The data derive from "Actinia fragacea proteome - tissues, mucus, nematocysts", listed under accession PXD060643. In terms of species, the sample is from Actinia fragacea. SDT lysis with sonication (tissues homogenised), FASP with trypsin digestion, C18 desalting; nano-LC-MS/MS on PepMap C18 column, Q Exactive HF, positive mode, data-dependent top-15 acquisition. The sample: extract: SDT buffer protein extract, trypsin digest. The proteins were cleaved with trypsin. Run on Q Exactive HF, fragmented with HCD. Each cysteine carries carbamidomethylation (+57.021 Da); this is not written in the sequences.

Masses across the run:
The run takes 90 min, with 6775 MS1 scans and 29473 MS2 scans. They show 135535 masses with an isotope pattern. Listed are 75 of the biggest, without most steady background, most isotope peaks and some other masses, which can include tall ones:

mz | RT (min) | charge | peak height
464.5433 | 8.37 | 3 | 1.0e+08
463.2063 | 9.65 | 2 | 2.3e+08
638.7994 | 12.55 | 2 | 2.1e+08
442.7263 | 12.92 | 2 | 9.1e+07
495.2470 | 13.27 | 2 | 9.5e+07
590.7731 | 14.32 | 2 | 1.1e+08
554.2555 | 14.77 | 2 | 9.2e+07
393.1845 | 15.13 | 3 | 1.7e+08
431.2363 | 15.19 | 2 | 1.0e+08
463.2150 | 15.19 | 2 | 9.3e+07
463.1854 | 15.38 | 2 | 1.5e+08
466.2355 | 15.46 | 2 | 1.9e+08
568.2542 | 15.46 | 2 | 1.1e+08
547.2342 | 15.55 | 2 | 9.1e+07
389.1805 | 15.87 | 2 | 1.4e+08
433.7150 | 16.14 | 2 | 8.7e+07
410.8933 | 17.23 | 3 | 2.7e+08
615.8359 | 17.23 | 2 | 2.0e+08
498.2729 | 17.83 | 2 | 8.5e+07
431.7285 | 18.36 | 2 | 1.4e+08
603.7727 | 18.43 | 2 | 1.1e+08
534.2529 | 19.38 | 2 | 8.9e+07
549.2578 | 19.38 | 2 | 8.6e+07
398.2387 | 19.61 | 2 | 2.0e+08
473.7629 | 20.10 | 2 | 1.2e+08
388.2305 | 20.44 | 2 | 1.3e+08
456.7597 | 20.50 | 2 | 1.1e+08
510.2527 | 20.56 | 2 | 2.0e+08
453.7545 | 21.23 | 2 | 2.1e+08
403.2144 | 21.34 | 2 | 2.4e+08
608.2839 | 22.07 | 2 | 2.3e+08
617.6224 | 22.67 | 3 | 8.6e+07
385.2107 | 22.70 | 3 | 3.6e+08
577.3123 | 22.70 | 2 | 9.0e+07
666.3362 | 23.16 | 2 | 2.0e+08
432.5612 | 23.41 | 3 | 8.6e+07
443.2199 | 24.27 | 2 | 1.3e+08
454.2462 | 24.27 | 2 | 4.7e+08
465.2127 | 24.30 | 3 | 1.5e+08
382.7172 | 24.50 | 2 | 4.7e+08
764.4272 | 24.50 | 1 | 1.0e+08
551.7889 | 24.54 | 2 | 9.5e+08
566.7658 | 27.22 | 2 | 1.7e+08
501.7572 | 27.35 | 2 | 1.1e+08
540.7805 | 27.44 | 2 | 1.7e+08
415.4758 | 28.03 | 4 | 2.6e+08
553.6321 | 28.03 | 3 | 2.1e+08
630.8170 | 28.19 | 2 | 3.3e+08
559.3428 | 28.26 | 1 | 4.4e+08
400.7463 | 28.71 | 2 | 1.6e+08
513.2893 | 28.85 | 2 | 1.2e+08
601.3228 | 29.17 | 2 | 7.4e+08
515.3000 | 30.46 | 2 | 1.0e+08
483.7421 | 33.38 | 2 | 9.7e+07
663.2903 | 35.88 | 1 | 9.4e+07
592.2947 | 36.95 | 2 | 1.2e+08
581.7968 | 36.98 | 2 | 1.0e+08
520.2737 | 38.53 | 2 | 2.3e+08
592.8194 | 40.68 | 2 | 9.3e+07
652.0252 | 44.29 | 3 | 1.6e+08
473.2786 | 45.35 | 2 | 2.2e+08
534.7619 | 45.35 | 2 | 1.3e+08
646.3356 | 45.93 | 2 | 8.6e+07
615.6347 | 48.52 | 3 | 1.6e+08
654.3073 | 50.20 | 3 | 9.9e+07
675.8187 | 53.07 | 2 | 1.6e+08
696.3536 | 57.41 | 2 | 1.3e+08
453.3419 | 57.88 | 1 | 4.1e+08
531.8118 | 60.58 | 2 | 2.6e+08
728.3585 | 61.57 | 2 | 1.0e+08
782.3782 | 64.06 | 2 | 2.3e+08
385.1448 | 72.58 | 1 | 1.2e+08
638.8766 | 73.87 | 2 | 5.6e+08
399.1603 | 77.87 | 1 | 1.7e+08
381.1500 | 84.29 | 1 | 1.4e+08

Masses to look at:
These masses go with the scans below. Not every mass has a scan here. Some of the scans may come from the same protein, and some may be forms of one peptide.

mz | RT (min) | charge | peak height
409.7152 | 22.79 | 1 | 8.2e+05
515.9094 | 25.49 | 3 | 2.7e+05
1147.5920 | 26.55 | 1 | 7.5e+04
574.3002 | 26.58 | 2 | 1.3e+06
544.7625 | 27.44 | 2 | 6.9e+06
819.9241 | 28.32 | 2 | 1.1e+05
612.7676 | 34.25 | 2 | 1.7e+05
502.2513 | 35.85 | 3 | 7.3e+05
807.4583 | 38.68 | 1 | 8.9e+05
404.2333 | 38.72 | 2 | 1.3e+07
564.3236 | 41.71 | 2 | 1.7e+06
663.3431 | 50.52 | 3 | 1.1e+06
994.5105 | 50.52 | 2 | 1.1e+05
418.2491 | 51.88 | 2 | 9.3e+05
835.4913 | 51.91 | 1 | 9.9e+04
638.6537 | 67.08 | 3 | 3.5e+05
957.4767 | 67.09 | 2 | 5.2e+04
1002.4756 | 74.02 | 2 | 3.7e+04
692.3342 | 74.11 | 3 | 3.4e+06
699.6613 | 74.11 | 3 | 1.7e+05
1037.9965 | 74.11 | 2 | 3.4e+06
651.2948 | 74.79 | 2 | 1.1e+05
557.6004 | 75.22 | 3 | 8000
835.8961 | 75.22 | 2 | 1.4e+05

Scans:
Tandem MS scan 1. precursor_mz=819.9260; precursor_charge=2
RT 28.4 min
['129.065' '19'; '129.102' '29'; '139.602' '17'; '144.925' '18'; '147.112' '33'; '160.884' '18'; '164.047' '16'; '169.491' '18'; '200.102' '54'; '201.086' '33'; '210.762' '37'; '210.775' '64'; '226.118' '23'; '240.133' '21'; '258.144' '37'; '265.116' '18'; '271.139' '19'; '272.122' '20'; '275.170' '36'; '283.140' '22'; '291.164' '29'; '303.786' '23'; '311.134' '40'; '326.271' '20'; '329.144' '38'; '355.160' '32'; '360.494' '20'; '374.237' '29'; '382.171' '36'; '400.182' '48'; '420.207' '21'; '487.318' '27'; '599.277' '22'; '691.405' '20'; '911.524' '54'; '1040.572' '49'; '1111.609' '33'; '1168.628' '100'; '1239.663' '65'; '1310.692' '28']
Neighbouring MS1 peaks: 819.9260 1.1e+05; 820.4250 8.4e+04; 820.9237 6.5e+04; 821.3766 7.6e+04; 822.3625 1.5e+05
Top hit: AGAEAAGAEGGPNVIVQK (99%)
Protein: Rho GDP-dissociation inhibitor 3 (LOC116295375, A0A6P8HUR1, Actinia tenebrosa)
What each peak is:
b2	129.07
y1-18	129.10
y1	147.11
b3	200.10
AE internal	201.09
y2-17	258.14
AAGA internal	271.14
AEA internal	272.12
y2	275.17
b4-18	311.13
b4	329.14
y3	374.24
b5-18	382.17
b5	400.18
y4	487.32
b8	599.28
y9	911.52
y10	1040.57
y11	1111.61
y12	1168.63
y13	1239.66
y14	1310.69

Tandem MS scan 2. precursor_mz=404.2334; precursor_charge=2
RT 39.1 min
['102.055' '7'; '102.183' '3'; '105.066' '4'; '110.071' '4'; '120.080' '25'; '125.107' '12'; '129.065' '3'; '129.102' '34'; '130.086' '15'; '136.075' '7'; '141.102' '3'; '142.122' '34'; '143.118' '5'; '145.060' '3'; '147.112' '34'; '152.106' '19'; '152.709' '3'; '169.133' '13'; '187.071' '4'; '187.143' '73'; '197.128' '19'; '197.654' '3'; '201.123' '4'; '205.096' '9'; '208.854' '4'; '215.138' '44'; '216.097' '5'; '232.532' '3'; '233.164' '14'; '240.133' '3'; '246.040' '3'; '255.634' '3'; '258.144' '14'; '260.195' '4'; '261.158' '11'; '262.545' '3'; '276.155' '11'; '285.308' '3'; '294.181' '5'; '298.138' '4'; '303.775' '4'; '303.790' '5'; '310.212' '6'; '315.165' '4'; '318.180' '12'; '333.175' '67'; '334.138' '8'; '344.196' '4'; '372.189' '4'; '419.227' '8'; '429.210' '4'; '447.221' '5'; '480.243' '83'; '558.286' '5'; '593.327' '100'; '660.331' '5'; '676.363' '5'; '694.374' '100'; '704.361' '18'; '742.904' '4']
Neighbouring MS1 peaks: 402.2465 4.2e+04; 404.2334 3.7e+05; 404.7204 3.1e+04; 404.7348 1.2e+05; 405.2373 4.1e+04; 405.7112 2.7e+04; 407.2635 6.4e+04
Top hit: LTLFGEK (99%)
Protein: Myosin regulatory light polypeptide 9-like (LOC116302469, A0A6P8ILE7, Actinia tenebrosa)
What each peak is:
immonium E	102.06
immonium F	120.08
y1-18	129.10
y1-17	130.09
y1	147.11
GE internal	187.07
a2	187.14
b2-18	197.13
FG internal	205.10
b2	215.14
LF-28 internal	233.16
y2-18	258.14
LF internal	261.16
y2	276.16
b3-18	310.21
y3-18	315.17
LFG internal	318.18
y3	333.18
FGE internal	334.14
TLFG internal	419.23
LFGE internal	447.22
y4	480.24
y5	593.33
y6-18	676.36
y6	694.37

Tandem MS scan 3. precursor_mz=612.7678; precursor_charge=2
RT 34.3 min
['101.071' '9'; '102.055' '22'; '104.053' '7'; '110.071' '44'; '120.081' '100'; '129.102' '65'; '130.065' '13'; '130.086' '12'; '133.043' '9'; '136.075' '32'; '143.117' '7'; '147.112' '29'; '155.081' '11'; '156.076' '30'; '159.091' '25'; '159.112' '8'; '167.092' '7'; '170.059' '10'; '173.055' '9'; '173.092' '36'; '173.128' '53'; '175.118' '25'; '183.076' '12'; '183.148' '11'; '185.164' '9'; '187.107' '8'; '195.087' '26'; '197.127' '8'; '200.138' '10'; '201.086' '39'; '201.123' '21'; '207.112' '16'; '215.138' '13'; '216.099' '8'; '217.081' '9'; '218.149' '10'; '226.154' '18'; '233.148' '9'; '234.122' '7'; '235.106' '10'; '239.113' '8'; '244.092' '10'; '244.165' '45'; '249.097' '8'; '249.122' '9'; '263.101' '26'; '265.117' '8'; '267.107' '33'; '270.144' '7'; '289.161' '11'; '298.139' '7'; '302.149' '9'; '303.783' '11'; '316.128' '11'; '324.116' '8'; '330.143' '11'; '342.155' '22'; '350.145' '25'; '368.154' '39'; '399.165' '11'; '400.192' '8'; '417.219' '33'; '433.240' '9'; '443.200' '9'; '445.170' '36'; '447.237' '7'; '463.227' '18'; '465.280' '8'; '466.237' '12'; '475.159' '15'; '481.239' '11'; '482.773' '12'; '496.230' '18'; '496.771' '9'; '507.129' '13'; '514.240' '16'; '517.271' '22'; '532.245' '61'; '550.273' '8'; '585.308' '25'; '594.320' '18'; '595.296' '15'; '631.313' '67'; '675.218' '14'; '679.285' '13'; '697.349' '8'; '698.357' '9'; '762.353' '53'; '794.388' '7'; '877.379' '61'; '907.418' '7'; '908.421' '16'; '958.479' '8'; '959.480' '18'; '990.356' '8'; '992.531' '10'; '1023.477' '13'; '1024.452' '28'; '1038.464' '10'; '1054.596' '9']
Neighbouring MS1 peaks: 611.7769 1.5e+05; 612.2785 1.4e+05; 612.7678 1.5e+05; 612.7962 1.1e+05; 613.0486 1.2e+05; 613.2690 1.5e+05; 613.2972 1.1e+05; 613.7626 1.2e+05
Top hit: EAFN[Deamidated]MVDQNR (99%)
Protein: a variant or close relative of Myosin regulatory light polypeptide 9-like (LOC116302469, A0A6P8ILE7, Actinia tenebrosa)
What each peak is:
immonium Q	101.07
a1	102.06
immonium M	104.05
immonium F	120.08
a2	173.09
y1	175.12
b2-18	183.08
b2	201.09
y2	289.16
b3-18	330.14
y3-17	400.19
y3	417.22
b4-18	445.17
y4-18	514.24
y4	532.25
y5	631.31
y6	762.35
y7	877.38
y8	1024.45

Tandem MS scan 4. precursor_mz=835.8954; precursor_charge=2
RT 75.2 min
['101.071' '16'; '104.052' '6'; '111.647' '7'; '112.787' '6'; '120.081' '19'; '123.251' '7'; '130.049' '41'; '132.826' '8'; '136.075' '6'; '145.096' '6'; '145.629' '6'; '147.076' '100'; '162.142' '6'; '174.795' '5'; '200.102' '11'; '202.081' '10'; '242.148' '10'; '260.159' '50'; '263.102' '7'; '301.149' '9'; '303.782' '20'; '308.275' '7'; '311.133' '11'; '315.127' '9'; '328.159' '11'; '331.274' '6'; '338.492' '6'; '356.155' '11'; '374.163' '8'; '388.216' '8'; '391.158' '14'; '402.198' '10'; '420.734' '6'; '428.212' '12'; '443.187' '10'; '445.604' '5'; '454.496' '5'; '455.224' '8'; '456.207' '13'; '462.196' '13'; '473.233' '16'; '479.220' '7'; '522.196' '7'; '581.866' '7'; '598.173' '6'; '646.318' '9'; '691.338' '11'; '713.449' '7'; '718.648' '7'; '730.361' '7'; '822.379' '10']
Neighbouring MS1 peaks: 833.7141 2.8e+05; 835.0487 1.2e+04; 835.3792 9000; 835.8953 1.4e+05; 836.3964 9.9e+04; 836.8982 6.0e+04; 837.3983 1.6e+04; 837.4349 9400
Top hit: ATSNVFAMFDQAQIQ (99%)
Protein: Myosin regulatory light polypeptide 9-like (LOC116302469, A0A6P8ILE7, Actinia tenebrosa)
What each peak is:
immonium Q	101.07
immonium M	104.05
immonium F	120.08
y1-17	130.05
a2	145.10
y1	147.08
QA internal	200.10
SN internal	202.08
y2-18	242.15
y2	260.16
FD internal	263.10
SNV internal	301.15
DQA internal	315.13
QAQ internal	328.16
b4-18	356.16
b4	374.16
y3	388.22
FDQ internal	391.16
TSNV internal	402.20
DQAQ internal	443.19
b5-18	455.22
b5-17	456.21
FDQA internal	462.20
b5	473.23
MFDQ internal	522.20
b7	691.34
b8	822.38

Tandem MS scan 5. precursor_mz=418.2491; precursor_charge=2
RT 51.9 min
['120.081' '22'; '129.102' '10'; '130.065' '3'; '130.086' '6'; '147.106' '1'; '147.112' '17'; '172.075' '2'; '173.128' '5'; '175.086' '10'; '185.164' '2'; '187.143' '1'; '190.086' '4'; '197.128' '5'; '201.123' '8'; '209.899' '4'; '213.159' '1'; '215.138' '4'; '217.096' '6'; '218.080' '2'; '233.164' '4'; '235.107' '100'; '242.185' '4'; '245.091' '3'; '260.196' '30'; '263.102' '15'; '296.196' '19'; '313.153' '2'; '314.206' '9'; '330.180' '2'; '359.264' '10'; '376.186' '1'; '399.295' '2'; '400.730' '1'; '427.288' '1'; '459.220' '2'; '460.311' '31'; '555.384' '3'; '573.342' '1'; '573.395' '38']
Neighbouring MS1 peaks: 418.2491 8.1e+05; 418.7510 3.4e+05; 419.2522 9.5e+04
Top hit: DFITVLK (98%)
Protein: Uncharacterized protein LOC116299336 (LOC116299336, A0A6P8I9C2, Actinia tenebrosa)
What each peak is:
immonium F	120.08
y1-18	129.10
y1-17	130.09
y1	147.11
TV-28 internal	173.13
VL-28 internal	185.16
IT-28 internal	187.14
IT-18 internal	197.13
TV internal	201.12
VL internal	213.16
IT internal	215.14
a2	235.11
y2-18	242.19
b2-18	245.09
y2	260.20
b2	263.10
ITV-18 internal	296.20
ITV internal	314.21
y3	359.26
b3	376.19
ITVL internal	427.29
b4-18	459.22
y4	460.31
y5-18	555.38
y5	573.40

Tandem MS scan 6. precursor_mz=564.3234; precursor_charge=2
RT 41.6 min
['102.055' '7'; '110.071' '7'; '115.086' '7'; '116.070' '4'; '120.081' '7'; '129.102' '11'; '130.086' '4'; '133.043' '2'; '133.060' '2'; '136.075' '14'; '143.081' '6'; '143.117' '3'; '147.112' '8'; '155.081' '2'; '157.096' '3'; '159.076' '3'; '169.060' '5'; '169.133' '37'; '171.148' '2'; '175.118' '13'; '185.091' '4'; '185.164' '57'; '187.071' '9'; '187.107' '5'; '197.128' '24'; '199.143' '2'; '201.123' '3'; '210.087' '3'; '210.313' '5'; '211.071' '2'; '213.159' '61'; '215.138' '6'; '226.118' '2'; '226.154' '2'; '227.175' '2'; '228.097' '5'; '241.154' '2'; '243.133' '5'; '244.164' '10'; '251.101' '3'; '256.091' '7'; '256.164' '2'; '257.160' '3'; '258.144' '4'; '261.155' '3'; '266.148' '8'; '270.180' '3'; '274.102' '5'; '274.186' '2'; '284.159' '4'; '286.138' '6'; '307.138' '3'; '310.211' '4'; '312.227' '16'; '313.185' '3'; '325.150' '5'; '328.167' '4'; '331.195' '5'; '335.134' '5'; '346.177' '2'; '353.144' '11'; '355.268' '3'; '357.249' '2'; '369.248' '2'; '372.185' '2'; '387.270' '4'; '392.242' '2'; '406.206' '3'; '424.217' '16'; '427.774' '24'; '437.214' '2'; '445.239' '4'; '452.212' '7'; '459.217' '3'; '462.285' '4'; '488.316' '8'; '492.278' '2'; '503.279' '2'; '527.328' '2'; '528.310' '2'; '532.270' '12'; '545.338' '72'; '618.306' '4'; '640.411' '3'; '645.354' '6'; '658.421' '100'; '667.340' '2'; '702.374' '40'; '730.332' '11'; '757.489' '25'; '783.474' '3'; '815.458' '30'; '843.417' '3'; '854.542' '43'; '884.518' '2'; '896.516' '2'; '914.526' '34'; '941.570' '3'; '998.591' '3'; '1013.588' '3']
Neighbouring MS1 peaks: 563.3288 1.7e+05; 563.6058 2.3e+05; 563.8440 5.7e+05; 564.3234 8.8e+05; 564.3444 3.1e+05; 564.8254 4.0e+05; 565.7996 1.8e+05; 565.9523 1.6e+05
Top hit: EGSPVLGTIVR (99%)
Protein: Uncharacterized protein LOC116299336 (LOC116299336, A0A6P8I9C2, Actinia tenebrosa)
What each peak is:
a1	102.06
a2	159.08
b2-18	169.06
y1	175.12
b2	187.07
b3-18	256.09
y2-17	257.16
SPV-18 internal	266.15
VLG internal	270.18
b3	274.10
y2	274.19
SPV internal	284.16
PVL internal	310.21
b4-18	353.14
y3	387.27
y8^2	427.77
b5-18	452.21
y9-18^2	462.29
y4	488.32
y5-18	527.33
y5-17	528.31
y5	545.34
y6-18	640.41
y6	658.42
y7	757.49
y8	854.54
y9	941.57
y10	998.59

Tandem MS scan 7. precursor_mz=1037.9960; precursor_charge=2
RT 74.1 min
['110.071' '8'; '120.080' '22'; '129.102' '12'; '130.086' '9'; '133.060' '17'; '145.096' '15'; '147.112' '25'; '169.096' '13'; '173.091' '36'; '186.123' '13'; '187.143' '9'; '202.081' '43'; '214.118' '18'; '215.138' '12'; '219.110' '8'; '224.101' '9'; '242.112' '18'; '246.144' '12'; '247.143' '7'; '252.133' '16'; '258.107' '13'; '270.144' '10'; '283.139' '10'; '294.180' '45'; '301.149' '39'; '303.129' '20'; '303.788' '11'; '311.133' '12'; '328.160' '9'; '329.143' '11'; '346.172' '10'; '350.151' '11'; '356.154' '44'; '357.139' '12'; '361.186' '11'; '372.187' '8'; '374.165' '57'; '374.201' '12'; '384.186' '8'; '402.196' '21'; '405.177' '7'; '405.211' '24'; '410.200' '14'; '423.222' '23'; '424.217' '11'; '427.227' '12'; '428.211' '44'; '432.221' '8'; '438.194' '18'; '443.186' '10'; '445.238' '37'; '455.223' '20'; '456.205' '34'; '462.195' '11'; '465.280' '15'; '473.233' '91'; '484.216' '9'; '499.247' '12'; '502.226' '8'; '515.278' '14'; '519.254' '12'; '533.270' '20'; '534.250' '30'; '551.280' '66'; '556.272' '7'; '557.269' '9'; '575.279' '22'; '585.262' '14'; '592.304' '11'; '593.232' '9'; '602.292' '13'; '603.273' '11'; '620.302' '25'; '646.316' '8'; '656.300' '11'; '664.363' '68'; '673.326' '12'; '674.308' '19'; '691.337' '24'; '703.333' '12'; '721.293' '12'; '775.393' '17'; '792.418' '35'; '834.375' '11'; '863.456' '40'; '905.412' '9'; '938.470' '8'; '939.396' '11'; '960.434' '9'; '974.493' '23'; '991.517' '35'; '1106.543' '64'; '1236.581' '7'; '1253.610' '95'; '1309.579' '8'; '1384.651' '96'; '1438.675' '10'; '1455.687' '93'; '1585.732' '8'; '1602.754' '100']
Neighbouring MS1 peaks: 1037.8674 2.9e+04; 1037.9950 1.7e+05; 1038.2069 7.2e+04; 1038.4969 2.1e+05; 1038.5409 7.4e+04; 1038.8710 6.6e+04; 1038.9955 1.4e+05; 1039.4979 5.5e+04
Against scan 4, this peptide measures about 404.20 Da heavier. The peaks in common include scan 4's b4, b5 and b7. Moved by the same mass: that scan's y1 to 551.28 (y4 here), y2 to 664.36 (y5 here), y3 to 792.42 (y6 here).
Top hit: ATSNVFAMFDQAQIQEFK (99%)
Protein: Myosin regulatory light polypeptide 9-like (LOC116302469, A0A6P8ILE7, Actinia tenebrosa)
What each peak is:
immonium F	120.08
y1-18	129.10
y1-17	130.09
a2	145.10
y1	147.11
b2	173.09
NV-28 internal	186.12
SN internal	202.08
NV internal	214.12
FA internal	219.11
b3-18	242.11
VF internal	247.14
QE internal	258.11
SNV-18 internal	283.14
y2	294.18
SNV internal	301.15
TSN internal	303.13
QAQ internal	328.16
a4	346.17
FAM internal	350.15
b4-18	356.15
b4-17	357.14
NVF internal	361.19
b4	374.17
TSNV internal	402.20
QEF internal	405.18
y3-18	405.21
y3	423.22
NVFA internal	432.22
DQAQ internal	443.19
a5	445.24
b5-18	455.22
b5-17	456.21
FDQA internal	462.20
b5	473.23
QIQE internal	499.25
y4-18	533.27
y4-17	534.25
y4	551.28
a6	592.30
b6-18	602.29
b6-17	603.27
b6	620.30
y5	664.36
b7-18	673.33
b7-17	674.31
b7	691.34
y6-17	775.39
y6	792.42
y7	863.46
y8-17	974.49
y8	991.52
y9	1106.54
y10-17	1236.58
y10	1253.61
y11	1384.65
y12	1455.69
y13-17	1585.73
y13	1602.75

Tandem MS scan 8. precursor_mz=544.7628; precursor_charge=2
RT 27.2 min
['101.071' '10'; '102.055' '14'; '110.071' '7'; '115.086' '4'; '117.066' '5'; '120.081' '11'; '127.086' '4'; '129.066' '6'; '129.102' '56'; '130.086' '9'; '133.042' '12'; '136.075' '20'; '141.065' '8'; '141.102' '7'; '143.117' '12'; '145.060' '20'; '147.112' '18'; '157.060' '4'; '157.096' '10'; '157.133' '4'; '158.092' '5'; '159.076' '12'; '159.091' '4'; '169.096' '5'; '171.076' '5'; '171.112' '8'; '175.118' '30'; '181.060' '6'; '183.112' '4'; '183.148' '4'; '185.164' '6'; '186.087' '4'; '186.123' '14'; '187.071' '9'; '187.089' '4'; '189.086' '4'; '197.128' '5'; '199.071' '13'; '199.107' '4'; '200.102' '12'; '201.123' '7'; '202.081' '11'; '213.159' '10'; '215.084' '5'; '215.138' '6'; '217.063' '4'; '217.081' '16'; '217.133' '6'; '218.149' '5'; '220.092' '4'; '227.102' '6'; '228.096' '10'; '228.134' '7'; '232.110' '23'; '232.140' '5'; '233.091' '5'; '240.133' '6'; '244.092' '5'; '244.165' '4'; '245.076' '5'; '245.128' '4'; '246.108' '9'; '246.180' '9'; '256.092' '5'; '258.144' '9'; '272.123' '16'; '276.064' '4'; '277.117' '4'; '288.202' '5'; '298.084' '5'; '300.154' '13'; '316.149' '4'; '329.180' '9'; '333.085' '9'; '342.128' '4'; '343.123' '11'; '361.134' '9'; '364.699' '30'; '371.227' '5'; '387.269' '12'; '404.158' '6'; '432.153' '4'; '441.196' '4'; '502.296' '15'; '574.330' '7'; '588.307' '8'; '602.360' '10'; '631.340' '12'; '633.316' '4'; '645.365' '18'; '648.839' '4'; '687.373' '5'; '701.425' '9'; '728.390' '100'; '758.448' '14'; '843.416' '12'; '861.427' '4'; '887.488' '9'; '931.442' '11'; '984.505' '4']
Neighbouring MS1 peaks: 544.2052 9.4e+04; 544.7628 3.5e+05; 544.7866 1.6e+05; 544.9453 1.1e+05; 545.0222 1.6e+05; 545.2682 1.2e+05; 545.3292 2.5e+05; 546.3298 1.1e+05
Top hit: SGTDPEDVIR (99%)
Protein: a variant or close relative of Myosin regulatory light polypeptide 9-like (LOC116302469, A0A6P8ILE7, Actinia tenebrosa)
What each peak is:
immonium E	102.06
a2	117.07
b2	145.06
y1-17	158.09
y1	175.12
b3-18	228.10
b3	246.11
y2	288.20
DPE internal	342.13
b4-18	343.12
b4	361.13
y6^2	364.70
y3	387.27
PEDV internal	441.20
y4	502.30
y5	631.34
y6	728.39
y7	843.42

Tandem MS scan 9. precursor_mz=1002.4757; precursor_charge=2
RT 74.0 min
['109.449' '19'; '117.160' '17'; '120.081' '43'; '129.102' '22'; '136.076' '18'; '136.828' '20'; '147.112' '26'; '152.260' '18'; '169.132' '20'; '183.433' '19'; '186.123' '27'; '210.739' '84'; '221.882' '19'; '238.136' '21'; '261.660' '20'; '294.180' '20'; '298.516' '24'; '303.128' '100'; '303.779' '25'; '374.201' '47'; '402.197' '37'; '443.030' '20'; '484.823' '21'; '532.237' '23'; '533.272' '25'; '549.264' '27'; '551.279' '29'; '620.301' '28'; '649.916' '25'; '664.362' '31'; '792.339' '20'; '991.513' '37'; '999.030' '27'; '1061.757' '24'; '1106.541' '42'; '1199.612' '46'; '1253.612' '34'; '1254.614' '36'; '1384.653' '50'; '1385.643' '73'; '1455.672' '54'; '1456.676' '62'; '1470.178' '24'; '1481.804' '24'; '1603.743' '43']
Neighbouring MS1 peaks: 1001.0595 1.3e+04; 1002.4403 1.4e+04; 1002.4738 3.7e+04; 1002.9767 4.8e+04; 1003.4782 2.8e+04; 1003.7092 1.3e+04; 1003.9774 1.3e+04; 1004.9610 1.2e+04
Relative to scan 7, the neutral mass is about 71.04 Da lighter. The peaks in common include scan 7's y1, y2, y4, y5, y8, y9, y10 and y11. Shifted by that mass: scan 7's b4 to 303.13 (b3 here), b5 to 402.20 (b4 here), b6 to 549.26 (b5 here), b7 to 620.30 (b6 here).
Top hit: TSNVFAMFDQAQIQEFK (99%)
Protein: Myosin regulatory light polypeptide 9-like (LOC116302469, A0A6P8ILE7, Actinia tenebrosa)
What each peak is:
immonium F	120.08
y1-18	129.10
y1	147.11
y2	294.18
b3	303.13
a4	374.20
b4	402.20
b5-17	532.24
y4-18	533.27
b5	549.26
y4	551.28
b6	620.30
y5	664.36
y8	991.51
y9	1106.54
y10	1253.61
y10 M+1	1254.61
y11	1384.65

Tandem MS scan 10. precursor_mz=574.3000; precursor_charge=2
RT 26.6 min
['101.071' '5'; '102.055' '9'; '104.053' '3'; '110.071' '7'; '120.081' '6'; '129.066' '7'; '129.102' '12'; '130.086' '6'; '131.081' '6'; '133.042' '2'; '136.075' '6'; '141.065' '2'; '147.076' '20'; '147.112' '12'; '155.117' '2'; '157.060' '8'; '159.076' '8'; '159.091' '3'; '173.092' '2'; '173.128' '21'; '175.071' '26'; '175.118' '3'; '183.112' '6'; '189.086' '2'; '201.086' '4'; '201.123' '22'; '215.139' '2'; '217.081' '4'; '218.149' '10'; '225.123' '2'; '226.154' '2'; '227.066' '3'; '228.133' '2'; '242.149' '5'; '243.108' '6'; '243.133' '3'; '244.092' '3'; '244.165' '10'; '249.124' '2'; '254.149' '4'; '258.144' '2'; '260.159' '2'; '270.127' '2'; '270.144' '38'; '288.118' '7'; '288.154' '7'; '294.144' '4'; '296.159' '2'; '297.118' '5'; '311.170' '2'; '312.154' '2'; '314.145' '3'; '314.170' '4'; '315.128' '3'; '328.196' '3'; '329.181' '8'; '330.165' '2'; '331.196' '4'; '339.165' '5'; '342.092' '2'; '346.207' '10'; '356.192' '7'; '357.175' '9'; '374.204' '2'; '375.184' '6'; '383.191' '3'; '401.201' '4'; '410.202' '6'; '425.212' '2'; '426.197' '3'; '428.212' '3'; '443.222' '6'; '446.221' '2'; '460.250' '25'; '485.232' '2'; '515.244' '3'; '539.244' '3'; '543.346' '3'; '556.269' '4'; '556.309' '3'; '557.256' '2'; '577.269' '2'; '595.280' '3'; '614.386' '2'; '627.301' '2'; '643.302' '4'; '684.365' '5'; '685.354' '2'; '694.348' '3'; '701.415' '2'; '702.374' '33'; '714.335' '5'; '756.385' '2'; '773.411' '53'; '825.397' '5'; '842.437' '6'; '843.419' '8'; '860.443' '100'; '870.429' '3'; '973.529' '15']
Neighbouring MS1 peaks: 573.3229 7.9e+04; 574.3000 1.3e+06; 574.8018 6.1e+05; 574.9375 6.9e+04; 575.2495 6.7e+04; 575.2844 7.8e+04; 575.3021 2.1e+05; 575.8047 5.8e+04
Top hit: SSLSAELNQAK (99%)
Protein: Radixin-like (LOC116303168, A0A6P8IQI0, Actinia tenebrosa)
What each peak is:
immonium Q	101.07
immonium E	102.06
y1-18	129.10
y1-17	130.09
SA-28 internal	131.08
SA-18 internal	141.07
a2	147.08
y1	147.11
b2-18	157.06
SA internal	159.08
AE-28 internal	173.09
b2	175.07
AE internal	201.09
y2-17	201.12
EL-28 internal	215.14
y2	218.15
EL-18 internal	225.12
LN internal	228.13
NQ internal	243.11
EL internal	243.13
a3	260.16
b3-18	270.14
SAE internal	288.12
b3	288.15
AEL-18 internal	296.16
NQA internal	314.15
AEL internal	314.17
y3-18	328.20
y3-17	329.18
y3	346.21
LNQ internal	356.19
b4-18	357.18
b4	375.18
LSAE internal	401.20
b5-18	428.21
y4-17	443.22
b5	446.22
y4	460.25
ELNQ internal	485.23
y5-17	556.31
b6-18	557.26
y6-18	684.37
y6-17	685.35
y6	702.37
y7-17	756.39
y7	773.41
y8-18	842.44
y8-17	843.42
y8	860.44
y9	973.53

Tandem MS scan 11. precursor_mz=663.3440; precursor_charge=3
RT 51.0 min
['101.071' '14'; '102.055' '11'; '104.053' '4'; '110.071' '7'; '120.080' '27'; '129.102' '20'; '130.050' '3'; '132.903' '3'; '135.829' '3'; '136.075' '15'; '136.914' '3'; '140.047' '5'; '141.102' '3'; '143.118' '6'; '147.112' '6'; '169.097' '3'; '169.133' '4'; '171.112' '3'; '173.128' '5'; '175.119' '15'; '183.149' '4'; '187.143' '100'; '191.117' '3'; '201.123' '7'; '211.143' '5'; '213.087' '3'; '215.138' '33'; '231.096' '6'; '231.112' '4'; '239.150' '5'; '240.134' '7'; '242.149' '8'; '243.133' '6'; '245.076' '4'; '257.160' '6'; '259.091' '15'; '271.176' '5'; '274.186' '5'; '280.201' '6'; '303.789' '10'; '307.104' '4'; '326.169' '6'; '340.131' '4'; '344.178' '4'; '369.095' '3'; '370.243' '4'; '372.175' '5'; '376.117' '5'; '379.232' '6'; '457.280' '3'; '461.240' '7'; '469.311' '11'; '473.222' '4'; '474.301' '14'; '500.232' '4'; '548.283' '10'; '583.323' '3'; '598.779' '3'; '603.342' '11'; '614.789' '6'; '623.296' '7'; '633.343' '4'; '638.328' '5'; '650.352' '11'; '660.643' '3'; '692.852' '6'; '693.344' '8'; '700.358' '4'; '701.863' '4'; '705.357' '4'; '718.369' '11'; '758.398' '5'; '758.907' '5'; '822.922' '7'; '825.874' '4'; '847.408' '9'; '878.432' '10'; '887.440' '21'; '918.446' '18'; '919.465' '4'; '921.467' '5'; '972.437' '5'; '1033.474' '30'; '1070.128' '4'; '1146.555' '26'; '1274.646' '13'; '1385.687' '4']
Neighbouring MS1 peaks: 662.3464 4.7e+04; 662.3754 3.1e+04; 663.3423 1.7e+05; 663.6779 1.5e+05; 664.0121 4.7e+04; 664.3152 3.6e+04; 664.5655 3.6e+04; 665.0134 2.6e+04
Top hit: TLEEIQKLDAEDESLVR (99%)
Protein: Rho GDP-dissociation inhibitor 3 (LOC116295375, A0A6P8HUR1, Actinia tenebrosa)
What each peak is:
immonium Q	101.07
immonium E	102.06
SL-28 internal	173.13
y1	175.12
a2	187.14
SL internal	201.12
b2	215.14
EE-28 internal	231.10
IQ internal	242.15
LE internal	243.13
ED internal	245.08
y2-17	257.16
EE internal	259.09
y2	274.19
b3-18	326.17
b3	344.18
y3-17	370.24
LEE internal	372.18
y4-17	457.28
b4	473.22
y4	474.30
EEIQ internal	500.23
y5	603.34
y12-18^2	692.85
b12^2	693.34
y6-18	700.36
y12^2	701.86
y6	718.37
y13^2	758.40
y14^2	822.92
y7	847.41
y15-18^2	878.43
y15^2	887.44
y8	918.45
y9	1033.47
y10	1146.56
y11	1274.65
b12	1385.69

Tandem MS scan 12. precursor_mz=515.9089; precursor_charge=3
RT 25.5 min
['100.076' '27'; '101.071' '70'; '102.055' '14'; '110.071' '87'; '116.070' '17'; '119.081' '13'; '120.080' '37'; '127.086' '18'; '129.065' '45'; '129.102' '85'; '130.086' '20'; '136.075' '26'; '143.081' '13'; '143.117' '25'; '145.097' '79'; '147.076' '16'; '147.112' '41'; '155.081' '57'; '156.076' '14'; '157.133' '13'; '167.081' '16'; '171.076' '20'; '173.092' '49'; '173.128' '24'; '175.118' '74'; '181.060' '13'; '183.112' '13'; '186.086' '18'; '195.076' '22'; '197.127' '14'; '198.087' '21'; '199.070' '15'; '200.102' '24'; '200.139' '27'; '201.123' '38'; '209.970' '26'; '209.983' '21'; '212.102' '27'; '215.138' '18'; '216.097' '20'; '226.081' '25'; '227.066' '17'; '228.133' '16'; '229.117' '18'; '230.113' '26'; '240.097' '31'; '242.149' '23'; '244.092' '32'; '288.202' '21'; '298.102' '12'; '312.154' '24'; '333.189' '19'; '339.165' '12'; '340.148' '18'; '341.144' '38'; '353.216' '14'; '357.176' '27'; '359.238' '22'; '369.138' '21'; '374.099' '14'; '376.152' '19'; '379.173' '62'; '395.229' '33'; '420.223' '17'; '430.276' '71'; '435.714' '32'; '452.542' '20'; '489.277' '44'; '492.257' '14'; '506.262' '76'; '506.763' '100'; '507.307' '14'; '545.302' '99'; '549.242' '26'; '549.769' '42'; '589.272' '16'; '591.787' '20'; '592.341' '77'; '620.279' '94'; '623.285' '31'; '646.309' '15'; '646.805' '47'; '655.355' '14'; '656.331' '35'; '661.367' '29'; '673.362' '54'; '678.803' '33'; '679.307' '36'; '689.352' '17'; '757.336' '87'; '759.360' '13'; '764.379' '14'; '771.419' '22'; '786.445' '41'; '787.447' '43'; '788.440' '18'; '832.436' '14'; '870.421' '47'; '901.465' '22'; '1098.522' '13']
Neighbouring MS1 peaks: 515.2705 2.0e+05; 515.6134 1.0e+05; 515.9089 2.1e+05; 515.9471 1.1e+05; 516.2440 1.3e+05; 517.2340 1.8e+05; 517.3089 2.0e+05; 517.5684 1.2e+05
Top hit: ATQM[Oxidation]DIIHAENMR (99%)
Protein: Radixin-like (LOC116303168, A0A6P8IQI0, Actinia tenebrosa)
What each peak is:
immonium Q	101.07
immonium E	102.06
immonium H	110.07
a2	145.10
b2-18	155.08
b2	173.09
y1	175.12
M[Oxidation]DI internal	376.15
y6^2	379.17
y7^2	435.71
y8^2	492.26
y4	549.24
y9^2	549.77
y5	620.28
y10^2	623.29
y11-17^2	678.80
y11-17^2 M+1	679.31
y6	757.34
y7	870.42
y9	1098.52

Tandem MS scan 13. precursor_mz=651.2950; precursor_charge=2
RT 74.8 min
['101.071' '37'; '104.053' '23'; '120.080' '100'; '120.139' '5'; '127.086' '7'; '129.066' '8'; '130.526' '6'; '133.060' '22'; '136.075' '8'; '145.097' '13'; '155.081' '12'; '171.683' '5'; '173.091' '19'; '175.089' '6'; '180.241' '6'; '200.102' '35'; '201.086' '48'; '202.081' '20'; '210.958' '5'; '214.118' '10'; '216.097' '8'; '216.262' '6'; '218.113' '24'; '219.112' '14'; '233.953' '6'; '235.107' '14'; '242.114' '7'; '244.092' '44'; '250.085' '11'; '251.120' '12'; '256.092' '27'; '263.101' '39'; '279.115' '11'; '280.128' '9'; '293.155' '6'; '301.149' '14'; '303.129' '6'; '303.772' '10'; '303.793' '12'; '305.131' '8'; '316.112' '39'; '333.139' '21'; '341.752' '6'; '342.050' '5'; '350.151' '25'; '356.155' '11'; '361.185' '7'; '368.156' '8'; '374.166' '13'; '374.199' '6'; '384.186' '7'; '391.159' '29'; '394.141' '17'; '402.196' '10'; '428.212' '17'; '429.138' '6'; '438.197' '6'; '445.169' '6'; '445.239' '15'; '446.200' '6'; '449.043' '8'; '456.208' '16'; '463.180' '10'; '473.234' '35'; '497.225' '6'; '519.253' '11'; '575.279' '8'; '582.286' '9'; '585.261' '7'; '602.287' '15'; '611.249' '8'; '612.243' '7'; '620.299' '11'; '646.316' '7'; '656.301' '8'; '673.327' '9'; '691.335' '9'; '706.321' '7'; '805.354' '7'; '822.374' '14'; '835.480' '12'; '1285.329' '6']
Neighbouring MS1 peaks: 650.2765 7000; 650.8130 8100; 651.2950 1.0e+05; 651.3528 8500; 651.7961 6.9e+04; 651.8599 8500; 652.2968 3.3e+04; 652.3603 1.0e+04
Compared with scan 4, this peptide measures about 369.20 Da lighter. Shared peaks include scan 4's b4, b5, b7 and b8.
Top hit: ATSNVFAMFDQA (99%)
Protein: Myosin regulatory light polypeptide 9-like (LOC116302469, A0A6P8ILE7, Actinia tenebrosa)
What each peak is:
immonium Q	101.07
immonium M	104.05
immonium F	120.08
a2	145.10
b2-18	155.08
b2	173.09
y2-18	200.10
y2-17	201.09
y2	218.11
b3-18	242.11
SNV internal	301.15
TSN internal	303.13
y3-17	316.11
y3	333.14
FAM internal	350.15
b4-18	356.16
NVF internal	361.19
b4	374.17
FDQ internal	391.16
MFD internal	394.14
TSNV internal	402.20
a5	445.24
b5-17	456.21
y4-17	463.18
b5	473.23
b6-18	602.29
y5	611.25
b6	620.30
b7-18	673.33
b7	691.34
b8-17	805.35
b8	822.37

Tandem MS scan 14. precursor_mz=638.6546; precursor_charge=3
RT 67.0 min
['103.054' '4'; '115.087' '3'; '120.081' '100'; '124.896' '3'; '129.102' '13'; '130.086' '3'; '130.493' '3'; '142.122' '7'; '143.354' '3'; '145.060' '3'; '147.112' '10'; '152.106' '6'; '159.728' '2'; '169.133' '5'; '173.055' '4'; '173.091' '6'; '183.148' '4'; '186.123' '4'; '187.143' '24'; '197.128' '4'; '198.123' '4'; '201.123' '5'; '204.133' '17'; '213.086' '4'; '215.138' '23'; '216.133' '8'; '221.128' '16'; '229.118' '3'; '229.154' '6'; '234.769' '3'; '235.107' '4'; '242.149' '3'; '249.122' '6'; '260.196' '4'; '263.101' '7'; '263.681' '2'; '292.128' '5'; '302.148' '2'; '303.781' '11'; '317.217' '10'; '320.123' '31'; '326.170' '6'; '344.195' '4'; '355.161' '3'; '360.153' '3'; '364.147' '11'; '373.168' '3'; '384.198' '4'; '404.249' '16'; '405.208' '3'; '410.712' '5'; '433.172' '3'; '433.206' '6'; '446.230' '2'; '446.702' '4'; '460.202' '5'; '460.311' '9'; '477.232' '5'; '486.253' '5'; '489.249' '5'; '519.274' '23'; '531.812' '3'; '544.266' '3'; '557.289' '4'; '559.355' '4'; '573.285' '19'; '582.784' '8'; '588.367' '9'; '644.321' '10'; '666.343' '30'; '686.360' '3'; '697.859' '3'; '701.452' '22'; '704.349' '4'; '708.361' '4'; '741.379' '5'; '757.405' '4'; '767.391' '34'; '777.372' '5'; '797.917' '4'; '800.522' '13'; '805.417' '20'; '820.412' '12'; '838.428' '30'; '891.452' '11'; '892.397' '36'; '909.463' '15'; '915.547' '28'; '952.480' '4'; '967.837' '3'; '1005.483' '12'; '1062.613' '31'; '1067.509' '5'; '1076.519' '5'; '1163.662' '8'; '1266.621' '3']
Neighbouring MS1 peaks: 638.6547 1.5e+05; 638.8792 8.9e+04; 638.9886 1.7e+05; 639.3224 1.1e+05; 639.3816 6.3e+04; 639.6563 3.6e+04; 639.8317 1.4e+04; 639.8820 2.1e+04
Top hit: DGFISKEDLAATFDSLGK (99%)
Protein: a variant or close relative of Myosin regulatory light polypeptide 9-like (LOC116302469, A0A6P8ILE7, Actinia tenebrosa)
What each peak is:
immonium F	120.08
y1-18	129.10
y1-17	130.09
a2	145.06
y1	147.11
b2	173.06
AT internal	173.09
y2-18	186.12
SK-18 internal	198.12
IS internal	201.12
y2	204.13
SK internal	216.13
TF-28 internal	221.13
DL internal	229.12
FD-28 internal	235.11
TF internal	249.12
FD internal	263.10
a3	292.13
y3	317.22
b3	320.12
KED-18 internal	355.16
TFD internal	364.15
KED internal	373.17
y7^2	384.20
y4	404.25
a4	405.21
y8-18^2	410.71
b4	433.21
y9-18^2	446.23
b8^2	446.70
SKED internal	460.20
KEDL internal	486.25
y5	519.27
y6	666.34
y13^2	697.86
y14^2	741.38
y7	767.39
b7	777.37
y15^2	797.92
y8-18	820.41
y8	838.43
y9-18	891.45
b8	892.40
y9	909.46
b9	1005.48
b10	1076.52
y12	1266.62

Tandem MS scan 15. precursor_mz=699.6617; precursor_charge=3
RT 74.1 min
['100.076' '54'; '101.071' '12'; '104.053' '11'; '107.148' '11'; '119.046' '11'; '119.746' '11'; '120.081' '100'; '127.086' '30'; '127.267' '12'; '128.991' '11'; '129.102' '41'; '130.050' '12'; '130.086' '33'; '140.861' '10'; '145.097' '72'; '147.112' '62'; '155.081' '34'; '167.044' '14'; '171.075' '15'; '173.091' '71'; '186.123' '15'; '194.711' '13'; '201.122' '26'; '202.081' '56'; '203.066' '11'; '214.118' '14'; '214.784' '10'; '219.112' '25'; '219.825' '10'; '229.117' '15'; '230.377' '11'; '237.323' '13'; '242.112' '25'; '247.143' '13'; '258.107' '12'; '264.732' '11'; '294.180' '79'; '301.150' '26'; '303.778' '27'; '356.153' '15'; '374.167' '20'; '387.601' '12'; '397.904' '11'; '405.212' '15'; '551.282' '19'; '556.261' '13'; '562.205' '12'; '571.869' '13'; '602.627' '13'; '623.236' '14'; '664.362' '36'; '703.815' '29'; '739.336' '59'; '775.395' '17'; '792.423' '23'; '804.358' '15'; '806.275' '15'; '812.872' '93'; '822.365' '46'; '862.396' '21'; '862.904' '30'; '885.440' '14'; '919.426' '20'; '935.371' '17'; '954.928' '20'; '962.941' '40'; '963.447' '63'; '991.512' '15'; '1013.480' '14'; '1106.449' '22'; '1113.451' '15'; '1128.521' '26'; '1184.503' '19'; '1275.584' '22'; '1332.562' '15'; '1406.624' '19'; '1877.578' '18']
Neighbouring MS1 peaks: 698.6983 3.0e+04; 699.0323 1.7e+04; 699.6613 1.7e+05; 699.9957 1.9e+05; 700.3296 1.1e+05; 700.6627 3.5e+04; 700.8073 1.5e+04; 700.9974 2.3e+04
Relative to scan 7, this peptide measures about 21.99 Da heavier. Shared peaks include scan 7's b2, b4, y1, y2, y4, y5, y6 and y8. Moved by the same mass: scan 7's y9 to 1128.52, y10 to 1275.58, y11 to 1406.62.
Top hit: ATSNVFAMFDQAQIQEFK and a sodium ion in place of a proton (+21.982 Da), position not fixed by the fragments (90%)
Protein: Myosin regulatory light polypeptide 9-like (LOC116302469, A0A6P8ILE7, Actinia tenebrosa)
What each peak is:
immonium Q	101.07
immonium M	104.05
immonium F	120.08
y1-18	129.10
y1-17	130.09
a2	145.10
y1	147.11
b2-18	155.08
b2	173.09
NV-28 internal	186.12
SN internal	202.08
NV internal	214.12
FA internal	219.11
b3-18	242.11
VF internal	247.14
QE internal	258.11
y2	294.18
SNV internal	301.15
b4-18	356.15
b4	374.17
y3-18	405.21
y4	551.28
y9-17^2	556.26
y5	664.36
y11^2	703.82
y12^2	739.34
y6-17	775.40
y6	792.42
b8-18	804.36
y13^2	812.87
b8	822.37
y14^2	862.40
y14^2 M+1	862.90
y15^2	919.43
y16^2	962.94
y16^2 M+1	963.45
y8	991.51
y17^2	1013.48
b10	1106.45
y9	1128.52
y10	1275.58
y11	1406.62

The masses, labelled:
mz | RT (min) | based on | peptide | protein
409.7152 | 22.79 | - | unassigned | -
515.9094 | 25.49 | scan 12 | ATQM[Oxidation]DIIHAENMR | Radixin-like (A0A6P8IQI0)
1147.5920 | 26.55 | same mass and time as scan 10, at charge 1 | SSLSAELNQAK | Radixin-like (A0A6P8IQI0)
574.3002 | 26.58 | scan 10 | SSLSAELNQAK | Radixin-like (A0A6P8IQI0)
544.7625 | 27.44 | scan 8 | SGTDPEDVIR | a variant or close relative of Myosin regulatory light polypeptide 9-like (A0A6P8ILE7)
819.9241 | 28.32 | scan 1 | AGAEAAGAEGGPNVIVQK | Rho GDP-dissociation inhibitor 3 (A0A6P8HUR1)
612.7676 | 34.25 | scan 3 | EAFN[Deamidated]MVDQNR | a variant or close relative of Myosin regulatory light polypeptide 9-like (A0A6P8ILE7)
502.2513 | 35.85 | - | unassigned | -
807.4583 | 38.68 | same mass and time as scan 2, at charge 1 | LTLFGEK | Myosin regulatory light polypeptide 9-like (A0A6P8ILE7)
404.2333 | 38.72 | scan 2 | LTLFGEK | Myosin regulatory light polypeptide 9-like (A0A6P8ILE7)
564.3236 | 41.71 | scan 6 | EGSPVLGTIVR | Uncharacterized protein LOC116299336 (A0A6P8I9C2)
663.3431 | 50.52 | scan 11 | TLEEIQKLDAEDESLVR | Rho GDP-dissociation inhibitor 3 (A0A6P8HUR1)
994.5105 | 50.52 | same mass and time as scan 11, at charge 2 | TLEEIQKLDAEDESLVR | Rho GDP-dissociation inhibitor 3 (A0A6P8HUR1)
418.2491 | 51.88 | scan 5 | DFITVLK | Uncharacterized protein LOC116299336 (A0A6P8I9C2)
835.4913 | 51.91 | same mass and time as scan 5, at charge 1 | DFITVLK | Uncharacterized protein LOC116299336 (A0A6P8I9C2)
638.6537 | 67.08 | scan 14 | DGFISKEDLAATFDSLGK | a variant or close relative of Myosin regulatory light polypeptide 9-like (A0A6P8ILE7)
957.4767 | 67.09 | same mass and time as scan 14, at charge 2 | DGFISKEDLAATFDSLGK | a variant or close relative of Myosin regulatory light polypeptide 9-like (A0A6P8ILE7)
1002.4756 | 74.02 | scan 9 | TSNVFAMFDQAQIQEFK | Myosin regulatory light polypeptide 9-like (A0A6P8ILE7)
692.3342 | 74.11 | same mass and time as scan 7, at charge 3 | ATSNVFAMFDQAQIQEFK | Myosin regulatory light polypeptide 9-like (A0A6P8ILE7)
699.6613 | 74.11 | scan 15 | ATSNVFAMFDQAQIQEFK, carrying a sodium ion in place of a proton (+21.982 Da) at an undetermined site | Myosin regulatory light polypeptide 9-like (A0A6P8ILE7)
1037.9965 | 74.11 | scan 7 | ATSNVFAMFDQAQIQEFK | Myosin regulatory light polypeptide 9-like (A0A6P8ILE7)
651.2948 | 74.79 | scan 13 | ATSNVFAMFDQA | Myosin regulatory light polypeptide 9-like (A0A6P8ILE7)
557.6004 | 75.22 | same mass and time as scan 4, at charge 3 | ATSNVFAMFDQAQIQ | Myosin regulatory light polypeptide 9-like (A0A6P8ILE7)
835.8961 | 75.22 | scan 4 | ATSNVFAMFDQAQIQ | Myosin regulatory light polypeptide 9-like (A0A6P8ILE7)

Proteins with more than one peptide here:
- Scans 1 and 11: 2 peptides of Rho GDP-dissociation inhibitor 3 (LOC116295375, A0A6P8HUR1, Actinia tenebrosa). These scans cover residues 30-46 and 53-70 of its 198 residues.
- Scans 2, 3, 4, 7, 8, 9, 13, 14 and 15: 8 peptides of Myosin regulatory light polypeptide 9-like (LOC116302469, A0A6P8ILE7, Actinia tenebrosa) or of its close relatives.
- Scans 5 and 6: 2 peptides of Uncharacterized protein LOC116299336 (LOC116299336, A0A6P8I9C2, Actinia tenebrosa). These scans cover residues 367-377 and 1163-1169 of its 1321 residues.
- Scans 10 and 12: 2 peptides of Radixin-like (LOC116303168, A0A6P8IQI0, Actinia tenebrosa). These scans cover residues 505-515 and 520-532 of its 559 residues.